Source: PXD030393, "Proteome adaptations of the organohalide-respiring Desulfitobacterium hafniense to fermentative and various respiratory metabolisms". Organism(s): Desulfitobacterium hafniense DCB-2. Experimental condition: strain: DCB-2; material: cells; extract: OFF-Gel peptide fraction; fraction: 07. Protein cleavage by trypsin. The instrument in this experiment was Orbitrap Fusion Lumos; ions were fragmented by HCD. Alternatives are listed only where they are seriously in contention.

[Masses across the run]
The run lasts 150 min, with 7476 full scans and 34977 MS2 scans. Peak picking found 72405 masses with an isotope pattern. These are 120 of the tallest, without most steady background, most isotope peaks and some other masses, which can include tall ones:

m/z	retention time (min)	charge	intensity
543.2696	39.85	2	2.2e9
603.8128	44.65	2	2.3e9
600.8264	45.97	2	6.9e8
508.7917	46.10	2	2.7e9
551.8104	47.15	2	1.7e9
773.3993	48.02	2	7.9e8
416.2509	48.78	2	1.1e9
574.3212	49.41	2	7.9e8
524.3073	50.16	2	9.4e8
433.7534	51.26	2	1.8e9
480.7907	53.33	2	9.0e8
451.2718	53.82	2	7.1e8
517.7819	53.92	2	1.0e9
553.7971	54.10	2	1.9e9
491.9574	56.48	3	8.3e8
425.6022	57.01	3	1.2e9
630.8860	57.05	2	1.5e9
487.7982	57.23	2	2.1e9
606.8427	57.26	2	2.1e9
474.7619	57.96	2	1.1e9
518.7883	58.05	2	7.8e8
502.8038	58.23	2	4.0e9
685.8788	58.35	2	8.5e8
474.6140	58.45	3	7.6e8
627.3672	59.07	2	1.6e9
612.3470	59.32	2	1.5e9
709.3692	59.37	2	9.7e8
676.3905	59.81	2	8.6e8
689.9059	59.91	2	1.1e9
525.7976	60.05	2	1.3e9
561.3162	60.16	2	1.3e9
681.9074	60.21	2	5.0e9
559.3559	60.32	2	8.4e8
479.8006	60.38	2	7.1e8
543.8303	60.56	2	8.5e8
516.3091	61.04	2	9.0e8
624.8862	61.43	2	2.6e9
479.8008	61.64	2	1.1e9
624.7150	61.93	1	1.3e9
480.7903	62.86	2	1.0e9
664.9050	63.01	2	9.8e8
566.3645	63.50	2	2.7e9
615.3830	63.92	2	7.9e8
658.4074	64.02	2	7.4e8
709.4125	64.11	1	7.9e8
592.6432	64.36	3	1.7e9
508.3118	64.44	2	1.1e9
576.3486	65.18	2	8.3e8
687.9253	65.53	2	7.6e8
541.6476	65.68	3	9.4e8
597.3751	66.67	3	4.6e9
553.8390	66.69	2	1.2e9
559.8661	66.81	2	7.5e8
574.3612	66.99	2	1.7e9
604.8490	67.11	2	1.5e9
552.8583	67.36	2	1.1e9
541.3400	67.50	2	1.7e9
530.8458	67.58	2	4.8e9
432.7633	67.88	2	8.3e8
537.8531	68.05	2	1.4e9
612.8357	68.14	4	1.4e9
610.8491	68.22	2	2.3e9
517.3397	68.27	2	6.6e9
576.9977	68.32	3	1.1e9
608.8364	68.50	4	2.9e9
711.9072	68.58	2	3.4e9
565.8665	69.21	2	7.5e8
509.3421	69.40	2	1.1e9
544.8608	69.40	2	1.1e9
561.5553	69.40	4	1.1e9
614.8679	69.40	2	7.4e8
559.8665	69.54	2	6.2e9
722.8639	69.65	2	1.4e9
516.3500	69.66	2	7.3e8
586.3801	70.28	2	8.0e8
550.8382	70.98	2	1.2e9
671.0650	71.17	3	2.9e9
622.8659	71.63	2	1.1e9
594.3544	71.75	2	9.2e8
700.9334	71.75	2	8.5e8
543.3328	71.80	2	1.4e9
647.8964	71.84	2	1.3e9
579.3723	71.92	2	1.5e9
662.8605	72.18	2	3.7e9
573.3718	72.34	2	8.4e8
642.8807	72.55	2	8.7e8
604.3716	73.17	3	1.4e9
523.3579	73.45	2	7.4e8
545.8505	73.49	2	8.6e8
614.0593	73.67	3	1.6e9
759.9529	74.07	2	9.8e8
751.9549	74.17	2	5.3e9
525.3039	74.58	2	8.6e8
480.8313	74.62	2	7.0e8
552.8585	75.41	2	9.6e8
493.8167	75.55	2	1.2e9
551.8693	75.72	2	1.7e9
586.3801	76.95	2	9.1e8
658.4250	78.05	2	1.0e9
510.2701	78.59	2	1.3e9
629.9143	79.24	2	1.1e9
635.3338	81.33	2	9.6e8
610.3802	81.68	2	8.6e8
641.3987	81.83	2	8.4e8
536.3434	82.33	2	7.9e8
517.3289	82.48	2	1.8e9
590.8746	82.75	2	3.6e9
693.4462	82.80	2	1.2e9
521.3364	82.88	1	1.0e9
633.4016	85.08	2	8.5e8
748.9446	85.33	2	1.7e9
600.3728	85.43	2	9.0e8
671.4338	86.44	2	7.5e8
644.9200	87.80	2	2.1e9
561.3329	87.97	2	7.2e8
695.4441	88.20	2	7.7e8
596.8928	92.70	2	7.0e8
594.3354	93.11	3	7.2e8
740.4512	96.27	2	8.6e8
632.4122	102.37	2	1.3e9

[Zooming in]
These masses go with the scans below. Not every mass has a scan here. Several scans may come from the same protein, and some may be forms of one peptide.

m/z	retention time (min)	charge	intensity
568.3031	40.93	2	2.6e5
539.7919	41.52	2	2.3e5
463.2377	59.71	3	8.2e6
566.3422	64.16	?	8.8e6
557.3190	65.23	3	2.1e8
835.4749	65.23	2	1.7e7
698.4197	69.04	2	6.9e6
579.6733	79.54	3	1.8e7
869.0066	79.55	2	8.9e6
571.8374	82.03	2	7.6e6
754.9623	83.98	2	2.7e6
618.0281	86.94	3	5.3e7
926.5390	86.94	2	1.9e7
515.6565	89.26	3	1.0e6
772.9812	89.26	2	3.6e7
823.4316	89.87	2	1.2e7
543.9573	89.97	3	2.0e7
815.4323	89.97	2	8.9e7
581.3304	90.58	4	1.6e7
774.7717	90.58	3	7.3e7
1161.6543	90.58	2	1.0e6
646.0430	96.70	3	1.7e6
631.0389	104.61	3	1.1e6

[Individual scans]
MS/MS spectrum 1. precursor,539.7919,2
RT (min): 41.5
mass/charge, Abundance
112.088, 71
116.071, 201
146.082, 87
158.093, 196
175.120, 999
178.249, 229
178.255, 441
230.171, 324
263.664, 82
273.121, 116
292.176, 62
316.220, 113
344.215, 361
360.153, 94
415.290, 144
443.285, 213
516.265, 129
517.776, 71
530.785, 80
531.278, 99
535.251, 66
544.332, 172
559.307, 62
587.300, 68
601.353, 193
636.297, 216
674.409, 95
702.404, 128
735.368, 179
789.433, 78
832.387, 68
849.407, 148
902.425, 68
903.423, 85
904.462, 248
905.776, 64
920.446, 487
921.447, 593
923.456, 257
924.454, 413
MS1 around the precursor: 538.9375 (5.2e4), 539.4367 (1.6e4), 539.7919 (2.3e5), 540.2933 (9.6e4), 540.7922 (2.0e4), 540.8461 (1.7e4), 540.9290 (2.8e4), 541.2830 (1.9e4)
Putative peptide: (+229.16)-NVTGTSDR, very high
Assigned peaks: y1+ = 175.120; b1+ = 344.215; tag ion = 230.171; b7+ = 904.462; y6+ = 636.297; b2+ = 443.285; y1-NH3+ = 158.093; b4+ = 601.353; y7+ = 735.368; b3+ = 544.332; a2+ = 415.290; b5+ = 702.404; y2-NH3+ = 273.121; a1+ = 316.220; p-NH3++ = 531.278; a5+ = 674.409; y3-NH3+ = 360.153; p-H2O++ = 530.785; b6+ = 789.433; R-NH3 immonium = 112.088; y5+ = 535.251

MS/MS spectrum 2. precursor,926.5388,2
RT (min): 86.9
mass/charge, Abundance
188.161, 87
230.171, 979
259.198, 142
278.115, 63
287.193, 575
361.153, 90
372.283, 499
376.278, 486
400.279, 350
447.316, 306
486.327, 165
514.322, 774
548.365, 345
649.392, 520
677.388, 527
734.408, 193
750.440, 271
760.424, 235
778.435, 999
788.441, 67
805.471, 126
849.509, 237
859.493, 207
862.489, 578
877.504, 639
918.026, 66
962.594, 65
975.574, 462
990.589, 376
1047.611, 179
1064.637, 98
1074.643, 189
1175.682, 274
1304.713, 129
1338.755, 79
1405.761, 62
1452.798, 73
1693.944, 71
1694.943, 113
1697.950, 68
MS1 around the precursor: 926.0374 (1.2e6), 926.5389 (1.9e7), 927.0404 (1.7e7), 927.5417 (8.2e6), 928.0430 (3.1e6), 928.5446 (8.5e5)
Putative peptide: (+229.16)-GINYTVLGQETAK(+229.16), very high
Assigned peaks: b5+ = 778.435; tag ion = 230.171; b3+ = 514.322; b6+ = 877.504; y6+ = 862.489; b1+ = 287.193; b4+ = 677.388; a4+ = 649.392; a2+ = 372.283; y1+ = 376.278; y7+ = 975.574; b7+ = 990.589; b2+ = 400.279; y3+ = 548.365; y2+ = 447.316; a5+ = 750.440; a6+ = 849.509; b5-H2O+ = 760.424; b6-H2O+ = 859.493; y8+ = 1074.643; b8+ = 1047.611; a3+ = 486.327; a1+ = 259.198; b10+ = 1304.713; y5+ = 805.471; y10+ = 1338.755; y11+ = 1452.798; y5-NH3+ = 788.441; p-NH3++ = 918.026; a7+ = 962.594; int NY = 278.115; b11+ = 1405.761

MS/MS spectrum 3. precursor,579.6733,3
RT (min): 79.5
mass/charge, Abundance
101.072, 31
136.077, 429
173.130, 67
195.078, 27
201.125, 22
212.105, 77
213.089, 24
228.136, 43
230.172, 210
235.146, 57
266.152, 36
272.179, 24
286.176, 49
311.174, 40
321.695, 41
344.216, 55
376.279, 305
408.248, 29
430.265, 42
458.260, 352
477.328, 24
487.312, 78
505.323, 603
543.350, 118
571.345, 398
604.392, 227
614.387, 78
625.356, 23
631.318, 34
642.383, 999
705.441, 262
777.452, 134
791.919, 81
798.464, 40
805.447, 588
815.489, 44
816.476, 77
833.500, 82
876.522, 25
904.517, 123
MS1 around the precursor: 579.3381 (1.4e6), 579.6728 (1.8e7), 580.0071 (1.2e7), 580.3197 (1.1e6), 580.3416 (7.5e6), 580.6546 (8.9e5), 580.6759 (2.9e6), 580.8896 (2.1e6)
Putative peptide: (+229.16)-NNLAYVQTVEK(+229.16), very high
Assigned peaks: b4+ = 642.383; y2+ = 505.323; b5+ = 805.447; Y immonium = 136.077; b3+ = 571.345; b2+ = 458.260; y1+ = 376.279; y4+ = 705.441; y3+ = 604.392; tag ion = 230.172; a5+ = 777.452; b6+ = 904.517; a3+ = 543.350; y5+ = 833.500; y2-H2O+ = 487.312; a4+ = 614.387; y5-NH3+ = 816.476; int TV-CO = 173.130; b1+ = 344.216; y5-H2O+ = 815.489; int NL = 228.136; a2+ = 430.265; Q immonium = 101.072; y5-H2O++ = 408.248; a6+ = 876.522; b4-NH3+ = 625.356; int TV = 201.125

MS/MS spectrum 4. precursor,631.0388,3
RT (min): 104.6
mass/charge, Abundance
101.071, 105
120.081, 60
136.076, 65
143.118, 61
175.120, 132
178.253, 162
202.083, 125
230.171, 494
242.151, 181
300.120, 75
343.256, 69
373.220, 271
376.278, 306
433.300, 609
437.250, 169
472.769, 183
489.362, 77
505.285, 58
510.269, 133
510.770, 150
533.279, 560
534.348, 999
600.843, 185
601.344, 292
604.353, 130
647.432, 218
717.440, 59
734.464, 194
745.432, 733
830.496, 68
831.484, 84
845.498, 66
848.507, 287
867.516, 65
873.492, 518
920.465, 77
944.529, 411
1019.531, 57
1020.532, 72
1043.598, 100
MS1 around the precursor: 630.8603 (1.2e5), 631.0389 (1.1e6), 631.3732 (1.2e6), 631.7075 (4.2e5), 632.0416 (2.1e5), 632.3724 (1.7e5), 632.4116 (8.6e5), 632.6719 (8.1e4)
Putative peptide: (+229.16)-SSEVLQAVNSLTGK(+229.16), very high
Assigned peaks: y3+ = 534.348; b5+ = 745.432; y2+ = 433.300; b3+ = 533.279; b6+ = 873.492; tag ion = 230.171; b7+ = 944.529; y1+ = 376.278; y6+ = 848.507; y4+ = 647.432; y5+ = 734.464; int LQ = 242.151; int NS = 202.083; Q immonium = 101.071; b8+ = 1043.598; y6-NH3+ = 831.484; y6-H2O+ = 830.496; a6+ = 845.498; y5-NH3+ = 717.440; a3+ = 505.285

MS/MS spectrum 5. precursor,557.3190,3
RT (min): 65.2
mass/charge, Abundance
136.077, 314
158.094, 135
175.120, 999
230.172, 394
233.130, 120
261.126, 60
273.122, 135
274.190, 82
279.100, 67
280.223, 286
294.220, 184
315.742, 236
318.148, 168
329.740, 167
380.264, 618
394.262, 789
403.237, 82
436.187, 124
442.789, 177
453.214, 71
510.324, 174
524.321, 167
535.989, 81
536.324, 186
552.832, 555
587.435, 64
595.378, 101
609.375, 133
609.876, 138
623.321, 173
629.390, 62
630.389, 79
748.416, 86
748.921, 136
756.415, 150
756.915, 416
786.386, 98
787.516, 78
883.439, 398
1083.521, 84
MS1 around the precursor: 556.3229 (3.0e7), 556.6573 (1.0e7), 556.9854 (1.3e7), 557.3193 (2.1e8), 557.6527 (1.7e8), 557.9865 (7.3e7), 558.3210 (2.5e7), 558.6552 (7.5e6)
Putative peptide: (+229.16)-K(+229.16)AEPYGIYDR, very high
Assigned peaks: y1+ = 175.120; b3++ = 394.262; b6++ = 552.832; y7+ = 883.439; tag ion = 230.172; Y immonium = 136.077; b1++ = 294.220; b4++ = 442.789; y5+ = 623.321; int PYG = 318.148; b2++ = 329.740; b5++ = 524.321; b7++ isotope = 609.876; b9++ isotope = 748.921; y2-NH3+ = 273.122; y1-NH3+ = 158.094; b7++ = 609.375; y3-NH3+ = 436.187; int PY-CO = 233.130; y6+ = 786.386; b9++ = 748.416; y9+ = 1083.521; b3+ = 787.516; y3+ = 453.214; int YD = 279.100; b1+ = 587.435; int PY = 261.126

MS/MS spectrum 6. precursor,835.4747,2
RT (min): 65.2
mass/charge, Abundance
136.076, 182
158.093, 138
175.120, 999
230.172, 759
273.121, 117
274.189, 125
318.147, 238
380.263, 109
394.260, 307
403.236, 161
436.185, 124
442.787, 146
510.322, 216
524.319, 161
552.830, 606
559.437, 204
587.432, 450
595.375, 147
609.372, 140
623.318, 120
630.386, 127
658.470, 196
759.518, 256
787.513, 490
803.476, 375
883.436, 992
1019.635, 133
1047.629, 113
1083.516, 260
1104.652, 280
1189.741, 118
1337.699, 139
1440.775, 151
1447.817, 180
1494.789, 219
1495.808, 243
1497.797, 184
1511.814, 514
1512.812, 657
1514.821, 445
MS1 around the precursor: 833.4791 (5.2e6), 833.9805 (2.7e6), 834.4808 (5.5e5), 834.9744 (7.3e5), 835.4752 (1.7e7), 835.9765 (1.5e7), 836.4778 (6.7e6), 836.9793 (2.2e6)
The same neutral mass as scan 5, in a different charge state and at about the same time. Recurring here: that scan's b3+, b5++, b6++, b7++, y1+, y5+, y7+ and y9+.
Putative peptide: (+229.16)-K(+229.16)AEPYGIYDR, very high
Assigned peaks: y1+ = 175.120; y7+ = 883.436; tag ion = 230.172; b6++ = 552.830; b3+ = 787.513; b1+ = 587.432; b6+ = 1104.652; y9+ = 1083.516; a3+ = 759.518; int PYG = 318.147; a1+ = 559.437; b2+ = 658.470; Y immonium = 136.076; b5++ = 524.319; b7++ = 609.372; y1-NH3+ = 158.093; a5+ = 1019.635; y3-NH3+ = 436.185; y5+ = 623.318; y2-NH3+ = 273.121; b5+ = 1047.629

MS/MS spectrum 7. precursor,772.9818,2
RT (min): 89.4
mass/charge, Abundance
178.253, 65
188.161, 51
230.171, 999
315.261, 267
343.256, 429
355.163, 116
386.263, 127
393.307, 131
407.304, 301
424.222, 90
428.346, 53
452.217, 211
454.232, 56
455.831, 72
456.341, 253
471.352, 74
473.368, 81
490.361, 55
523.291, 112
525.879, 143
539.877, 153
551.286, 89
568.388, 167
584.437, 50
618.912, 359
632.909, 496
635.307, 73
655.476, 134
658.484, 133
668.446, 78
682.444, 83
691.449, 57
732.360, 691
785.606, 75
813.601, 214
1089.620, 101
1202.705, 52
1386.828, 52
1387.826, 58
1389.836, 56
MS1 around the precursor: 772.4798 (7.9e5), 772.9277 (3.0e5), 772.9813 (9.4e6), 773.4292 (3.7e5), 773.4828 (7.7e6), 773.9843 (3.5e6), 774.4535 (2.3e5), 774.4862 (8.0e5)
Putative peptide: (+229.16)-IIK(+229.16)PPAGEVY, very high
Assigned peaks: tag ion = 230.171; y7+ = 732.360; b8++ = 632.909; b1+ = 343.256; a1+ = 315.261; b2+ = 456.341; b3+ = 813.601; int PPAGE = 452.217; b7++ = 568.388; b6++ = 539.877; int PAGE = 355.163; y8+ = 1089.620; int PPAGEV = 551.286; b9++ = 682.444; a3+ = 785.606; int IK(+229.16) = 471.352; y6+ = 635.307; int PAGEV = 454.232; a2+ = 428.346; y9+ = 1202.705

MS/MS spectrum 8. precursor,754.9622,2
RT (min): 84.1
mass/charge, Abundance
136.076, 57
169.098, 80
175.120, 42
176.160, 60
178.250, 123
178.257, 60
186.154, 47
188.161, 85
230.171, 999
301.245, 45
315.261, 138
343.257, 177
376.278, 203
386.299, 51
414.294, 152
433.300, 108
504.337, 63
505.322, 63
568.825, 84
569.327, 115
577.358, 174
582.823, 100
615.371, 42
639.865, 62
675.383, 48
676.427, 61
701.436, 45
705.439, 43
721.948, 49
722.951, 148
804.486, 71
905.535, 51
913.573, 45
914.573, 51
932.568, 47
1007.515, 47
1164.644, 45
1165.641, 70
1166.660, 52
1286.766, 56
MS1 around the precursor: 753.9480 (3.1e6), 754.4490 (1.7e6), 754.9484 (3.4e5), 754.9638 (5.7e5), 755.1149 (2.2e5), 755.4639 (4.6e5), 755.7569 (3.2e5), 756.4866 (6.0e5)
Compared with scan 3, this peptide measures about 228.09 Da lighter. Recurring here: that scan's y1+, y2+ and y4+. Moved by the same mass: scan 3's b3+ to 343.257 (b1+ here), b4+ to 414.294 (b2+ here), b5+ to 577.358 (b3+ here), b6+ to 676.427 (b4+ here).
Putative peptide: (+229.16)-LAYVQTVEK(+229.16), very high
Assigned peaks: tag ion = 230.171; y1+ = 376.278; b1+ = 343.257; b3+ = 577.358; b2+ = 414.294; a1+ = 315.261; b5+ = 804.486; y2+ = 505.322; b4+ = 676.427; Y immonium = 136.076; y8+ = 1166.660; b6+ = 905.535; a2+ = 386.299; y6+ = 932.568; y4+ = 705.439

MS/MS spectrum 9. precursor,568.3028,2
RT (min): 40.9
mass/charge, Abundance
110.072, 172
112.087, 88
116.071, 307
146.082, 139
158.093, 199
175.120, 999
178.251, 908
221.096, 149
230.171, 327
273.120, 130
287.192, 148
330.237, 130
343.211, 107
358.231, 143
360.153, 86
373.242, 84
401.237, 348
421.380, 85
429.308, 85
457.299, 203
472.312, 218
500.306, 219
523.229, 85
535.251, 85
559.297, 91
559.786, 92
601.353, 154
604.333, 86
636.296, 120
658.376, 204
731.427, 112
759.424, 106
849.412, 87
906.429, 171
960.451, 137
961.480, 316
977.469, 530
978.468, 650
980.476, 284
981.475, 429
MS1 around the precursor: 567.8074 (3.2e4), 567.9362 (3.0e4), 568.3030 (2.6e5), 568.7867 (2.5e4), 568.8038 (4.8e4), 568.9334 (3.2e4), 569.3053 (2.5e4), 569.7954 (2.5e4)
Against scan 1, this peptide measures about 57.02 Da heavier. Recurring here: scan 1's y1+, y5+ and y6+. Shifted by that mass: that scan's b1+ to 401.237 (b2+ here), b2+ to 500.306 (b3+ here), b3+ to 601.353 (b4+ here), b4+ to 658.376 (b5+ here), b5+ to 759.424 (b6+ here).
Putative peptide: (+229.16)-GNVTGTSDR, very high
Assigned peaks: y1+ = 175.120; b2+ = 401.237; tag ion = 230.171; b8+ = 961.480; b3+ = 500.306; a3+ = 472.312; b5+ = 658.376; y1-NH3+ = 158.093; b4+ = 601.353; b1+ = 287.192; y2-NH3+ = 273.120; y6+ = 636.296; a6+ = 731.427; b6+ = 759.424; p-NH3++ = 559.786; p-H2O++ = 559.297; R-NH3 immonium = 112.087; y8+ = 849.412; y3-NH3+ = 360.153; y5+ = 535.251; a2+ = 373.242

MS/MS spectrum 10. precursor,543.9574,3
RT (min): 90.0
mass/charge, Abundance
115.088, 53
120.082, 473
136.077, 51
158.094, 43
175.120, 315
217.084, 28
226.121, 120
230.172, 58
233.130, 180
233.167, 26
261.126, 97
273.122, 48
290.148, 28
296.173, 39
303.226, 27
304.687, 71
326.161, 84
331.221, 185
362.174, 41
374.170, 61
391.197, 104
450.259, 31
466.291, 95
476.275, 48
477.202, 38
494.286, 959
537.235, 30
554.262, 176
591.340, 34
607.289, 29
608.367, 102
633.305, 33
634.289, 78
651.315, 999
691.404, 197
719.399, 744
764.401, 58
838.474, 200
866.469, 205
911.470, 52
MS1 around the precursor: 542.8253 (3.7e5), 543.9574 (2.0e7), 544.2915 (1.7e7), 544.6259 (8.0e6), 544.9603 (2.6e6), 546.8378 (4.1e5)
Putative peptide: (+229.16)-TYPQFIPYTDR, very high
Assigned peaks: y5+ = 651.315; b2+ = 494.286; b4+ = 719.399; F immonium = 120.082; y1+ = 175.120; b5+ = 866.469; a5+ = 838.474; a4+ = 691.404; b1+ = 331.221; int YP-CO = 233.130; y4+ = 554.262; int PQ = 226.121; y3+ = 391.197; int YP = 261.126; a2+ = 466.291; y5++ = 326.161; y5-NH3+ = 634.289; y3-NH3+ = 374.170; tag ion = 230.172; y6+ = 764.401; y7+ = 911.470; Y immonium = 136.077; y2-NH3+ = 273.122; b2-H2O+ = 476.275; y1-NH3+ = 158.094; int PYT = 362.174; int PYTD = 477.202; b3+ = 591.340; y5-H2O+ = 633.305; y4-NH3+ = 537.235; y2+ = 290.148; int TD = 217.084; a1+ = 303.226

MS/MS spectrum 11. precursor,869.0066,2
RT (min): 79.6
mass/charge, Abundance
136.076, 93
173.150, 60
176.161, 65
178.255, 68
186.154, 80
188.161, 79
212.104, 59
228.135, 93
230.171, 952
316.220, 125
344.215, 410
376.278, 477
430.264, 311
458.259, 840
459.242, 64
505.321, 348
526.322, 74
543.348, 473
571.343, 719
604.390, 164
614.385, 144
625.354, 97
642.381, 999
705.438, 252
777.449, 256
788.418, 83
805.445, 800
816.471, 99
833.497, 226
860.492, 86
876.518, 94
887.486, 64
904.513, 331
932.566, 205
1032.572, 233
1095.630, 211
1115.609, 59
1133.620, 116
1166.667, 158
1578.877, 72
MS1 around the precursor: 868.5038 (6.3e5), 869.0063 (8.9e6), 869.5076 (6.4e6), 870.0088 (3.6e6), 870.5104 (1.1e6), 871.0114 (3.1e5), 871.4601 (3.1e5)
The same neutral mass as scan 3, in a different charge state and at about the same time. Shared peaks include scan 3's b4+, b5+, b6+, y1+, y2+, y3+, y4+ and y5+.
Putative peptide: (+229.16)-NNLAYVQTVEK(+229.16), very high
Assigned peaks: b4+ = 642.381; tag ion = 230.171; b2+ = 458.259; b5+ = 805.445; b3+ = 571.343; y1+ = 376.278; a3+ = 543.348; b1+ = 344.215; y2+ = 505.321; b6+ = 904.513; a2+ = 430.264; a5+ = 777.449; y4+ = 705.438; b7+ = 1032.572; y5+ = 833.497; y7+ = 1095.630; y6+ = 932.566; y3+ = 604.390; y8+ = 1166.667; a4+ = 614.385; a1+ = 316.220; b8+ = 1133.620; y5-NH3+ = 816.471; b4-NH3+ = 625.354; a6+ = 876.518; Y immonium = 136.076; int NL = 228.135; p-NH3++ = 860.492; b5-NH3+ = 788.418; b6-NH3+ = 887.486; b8-H2O+ = 1115.609

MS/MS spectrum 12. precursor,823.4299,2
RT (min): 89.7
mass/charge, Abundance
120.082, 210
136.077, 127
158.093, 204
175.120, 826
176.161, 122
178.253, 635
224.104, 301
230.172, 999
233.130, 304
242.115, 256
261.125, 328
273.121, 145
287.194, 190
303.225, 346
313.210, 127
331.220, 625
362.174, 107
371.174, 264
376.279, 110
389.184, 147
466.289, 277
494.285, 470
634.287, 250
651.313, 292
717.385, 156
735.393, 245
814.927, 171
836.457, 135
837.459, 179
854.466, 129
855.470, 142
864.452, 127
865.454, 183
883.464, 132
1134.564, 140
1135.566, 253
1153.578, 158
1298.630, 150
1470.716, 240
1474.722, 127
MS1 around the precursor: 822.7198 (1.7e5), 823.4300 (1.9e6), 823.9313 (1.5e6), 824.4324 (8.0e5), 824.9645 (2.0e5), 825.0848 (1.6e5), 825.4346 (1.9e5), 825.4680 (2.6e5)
Compared with scan 10, this peptide measures about 15.99 Da heavier. The peaks in common include that scan's b1+, b2+, y1+ and y5+. Shifted by that mass: scan 10's b4+ to 735.393.
Putative peptide: (+229.16)-TYP(+15.99)QFIPYTDR, moderate
Assigned peaks: tag ion = 230.172; y1+ = 175.120; b1+ = 331.220; b2+ = 494.285; a1+ = 303.225; int PY = 261.125; int PY-CO = 233.130; y5+ = 651.313; a2+ = 466.289; int P(+15.99)Q = 242.115; y5-NH3+ = 634.287; b4+ = 735.393; F immonium = 120.082; y1-NH3+ = 158.093; b4-H2O+ = 717.385; int P(+15.99)QF = 389.184; y2-NH3+ = 273.121; y9-H2O+ = 1134.564; Y immonium = 136.077; b5-H2O+ = 864.452; int PYT = 362.174

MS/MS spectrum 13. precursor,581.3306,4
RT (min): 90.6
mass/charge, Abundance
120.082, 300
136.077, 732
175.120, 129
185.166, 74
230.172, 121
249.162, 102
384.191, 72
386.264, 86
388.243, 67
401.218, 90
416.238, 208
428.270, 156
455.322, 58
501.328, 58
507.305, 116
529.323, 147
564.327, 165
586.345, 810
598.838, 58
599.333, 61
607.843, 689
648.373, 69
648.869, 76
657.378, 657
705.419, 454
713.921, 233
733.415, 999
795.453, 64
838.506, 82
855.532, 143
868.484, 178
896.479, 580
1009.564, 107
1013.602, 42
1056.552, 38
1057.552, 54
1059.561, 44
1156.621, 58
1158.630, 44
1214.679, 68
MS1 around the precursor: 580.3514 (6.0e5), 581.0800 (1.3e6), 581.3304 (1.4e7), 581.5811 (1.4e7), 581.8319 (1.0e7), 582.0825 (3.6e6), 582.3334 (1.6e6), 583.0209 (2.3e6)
Putative peptide: (+229.16)-GELGFYIVSNGTPK(+229.16)PER, very high
Assigned peaks: b5+ = 733.415; b4+ = 586.345; Y immonium = 136.077; y9++ = 607.843; y10++ = 657.378; b6+ = 896.479; a5+ = 705.419; F immonium = 120.082; y11++ = 713.921; b2+ = 416.238; a6+ = 868.484; y8++ = 564.327; y5++ = 428.270; b3+ = 529.323; y5+ = 855.532; y1+ = 175.120; tag ion = 230.172; y7++ = 507.305; b7+ = 1009.564; y3+ = 401.218; y5-NH3+ = 838.506; y10-NH3++ = 648.869; y3-NH3+ = 384.191; y10-H2O++ = 648.373; y9+ = 1214.679; a2+ = 388.243; y12++ = 795.453; y9-NH3++ = 599.333; a3+ = 501.328; y9-H2O++ = 598.838; int PK(+229.16) = 455.322; y7+ = 1013.602

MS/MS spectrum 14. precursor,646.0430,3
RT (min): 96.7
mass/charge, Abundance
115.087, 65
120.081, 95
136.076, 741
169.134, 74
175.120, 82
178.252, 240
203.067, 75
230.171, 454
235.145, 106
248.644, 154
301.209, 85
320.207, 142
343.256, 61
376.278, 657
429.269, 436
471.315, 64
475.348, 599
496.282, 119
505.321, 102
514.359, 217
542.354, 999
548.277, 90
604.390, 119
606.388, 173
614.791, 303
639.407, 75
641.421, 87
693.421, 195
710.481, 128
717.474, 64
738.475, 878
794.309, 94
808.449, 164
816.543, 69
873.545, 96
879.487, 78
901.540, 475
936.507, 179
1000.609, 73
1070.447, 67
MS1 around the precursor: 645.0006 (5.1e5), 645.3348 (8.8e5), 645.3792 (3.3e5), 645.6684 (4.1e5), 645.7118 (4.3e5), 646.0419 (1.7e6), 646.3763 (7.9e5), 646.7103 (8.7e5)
Putative peptide: (+229.16)-AQIPVYVGADSMVK(+229.16), very high
Assigned peaks: b3+ = 542.354; b5+ = 738.475; Y immonium = 136.076; y1+ = 376.278; y2+ = 475.348; b6+ = 901.540; tag ion = 230.171; b2+ = 429.269; a3+ = 514.359; y4+ = 693.421; y7+ = 936.507; y3+ = 606.388; y5+ = 808.449; a5+ = 710.481; a6+ = 873.545; b1+ = 301.209; y6+ = 879.487; int DS = 203.067; b4+ = 639.407; b7+ = 1000.609

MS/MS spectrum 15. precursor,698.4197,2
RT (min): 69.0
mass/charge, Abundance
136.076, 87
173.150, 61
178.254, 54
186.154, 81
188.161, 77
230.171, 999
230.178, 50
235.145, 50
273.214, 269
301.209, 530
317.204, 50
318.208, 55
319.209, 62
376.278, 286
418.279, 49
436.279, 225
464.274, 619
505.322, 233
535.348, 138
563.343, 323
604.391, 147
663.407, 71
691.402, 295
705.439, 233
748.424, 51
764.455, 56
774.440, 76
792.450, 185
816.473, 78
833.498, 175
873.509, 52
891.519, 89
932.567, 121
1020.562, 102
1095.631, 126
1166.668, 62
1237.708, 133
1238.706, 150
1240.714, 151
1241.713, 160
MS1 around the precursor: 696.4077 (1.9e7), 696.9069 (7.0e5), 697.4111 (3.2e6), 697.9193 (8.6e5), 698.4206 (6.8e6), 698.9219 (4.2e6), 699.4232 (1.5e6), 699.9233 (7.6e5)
Relative to scan 8, the neutral mass is about 113.09 Da lighter. The peaks in common include that scan's y1+, y2+, y4+ and y6+. Moved by the same mass: scan 8's b2+ to 301.209 (b1+ here), b3+ to 464.274 (b2+ here), b4+ to 563.343 (b3+ here), b5+ to 691.402 (b4+ here), b6+ to 792.450 (b5+ here).
Putative peptide: (+229.16)-AYVQTVEK(+229.16), very high
Assigned peaks: tag ion = 230.171; b2+ = 464.274; b1+ = 301.209; b3+ = 563.343; b4+ = 691.402; y1+ = 376.278; a1+ = 273.214; y4+ = 705.439; y2+ = 505.322; a2+ = 436.279; b5+ = 792.450; y5+ = 833.498; y3+ = 604.391; a3+ = 535.348; y7+ = 1095.631; y6+ = 932.567; b7+ = 1020.562; b6+ = 891.519; Y immonium = 136.076; y5-NH3+ = 816.473; b5-H2O+ = 774.440; a4+ = 663.407; a5+ = 764.455; b6-H2O+ = 873.509

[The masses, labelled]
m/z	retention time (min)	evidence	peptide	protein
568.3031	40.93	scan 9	(+229.16)-GNVTGTSDR	ABC transporter substrate-binding protein (B8FWQ6)
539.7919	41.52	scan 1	(+229.16)-NVTGTSDR	ABC transporter substrate-binding protein (B8FWQ6)
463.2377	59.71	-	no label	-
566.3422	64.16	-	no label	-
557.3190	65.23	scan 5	(+229.16)-K(+229.16)AEPYGIYDR	nuoD
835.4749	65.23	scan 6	(+229.16)-K(+229.16)AEPYGIYDR	nuoD
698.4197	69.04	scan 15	(+229.16)-AYVQTVEK(+229.16)	nuoD
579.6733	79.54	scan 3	(+229.16)-NNLAYVQTVEK(+229.16)	nuoD
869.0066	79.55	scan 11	(+229.16)-NNLAYVQTVEK(+229.16)	nuoD
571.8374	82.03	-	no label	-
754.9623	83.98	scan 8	(+229.16)-LAYVQTVEK(+229.16)	nuoD
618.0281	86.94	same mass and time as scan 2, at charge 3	(+229.16)-GINYTVLGQETAK(+229.16)	ABC transporter substrate-binding protein (B8FWQ6)
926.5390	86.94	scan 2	(+229.16)-GINYTVLGQETAK(+229.16)	ABC transporter substrate-binding protein (B8FWQ6)
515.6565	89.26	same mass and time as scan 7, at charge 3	(+229.16)-IIK(+229.16)PPAGEVY	nuoD
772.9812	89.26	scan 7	(+229.16)-IIK(+229.16)PPAGEVY	nuoD
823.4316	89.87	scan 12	(+229.16)-TYP(+15.99)QFIPYTDR (uncertain)	nuoD, if the peptide is right
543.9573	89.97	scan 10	(+229.16)-TYPQFIPYTDR	nuoD
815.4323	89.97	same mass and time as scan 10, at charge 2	(+229.16)-TYPQFIPYTDR	nuoD
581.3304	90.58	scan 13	(+229.16)-GELGFYIVSNGTPK(+229.16)PER	nuoD
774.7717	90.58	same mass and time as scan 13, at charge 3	(+229.16)-GELGFYIVSNGTPK(+229.16)PER	nuoD
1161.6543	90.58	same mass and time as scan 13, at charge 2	(+229.16)-GELGFYIVSNGTPK(+229.16)PER	nuoD
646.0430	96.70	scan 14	(+229.16)-AQIPVYVGADSMVK(+229.16)	ABC transporter substrate-binding protein (B8FWQ6)
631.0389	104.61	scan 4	(+229.16)-SSEVLQAVNSLTGK(+229.16)	ABC transporter substrate-binding protein (B8FWQ6)

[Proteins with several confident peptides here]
- Scans 1, 2, 4, 9 and 14: 5 peptides of ABC transporter substrate-binding protein (Dhaf_4553, B8FWQ6). These scans cover residues 140-148, 205-218, 244-257 and 265-277 of its 329 residues.
- Scans 3, 5, 6, 7, 8, 10, 11, 13 and 15: 7 peptides of NADH-quinone oxidoreductase subunit D (nuoD, Q24UB8). These scans cover residues 60-70, 79-89, 236-245, 295-304 and 312-328 of its 370 residues. Scan 12 may belong here too.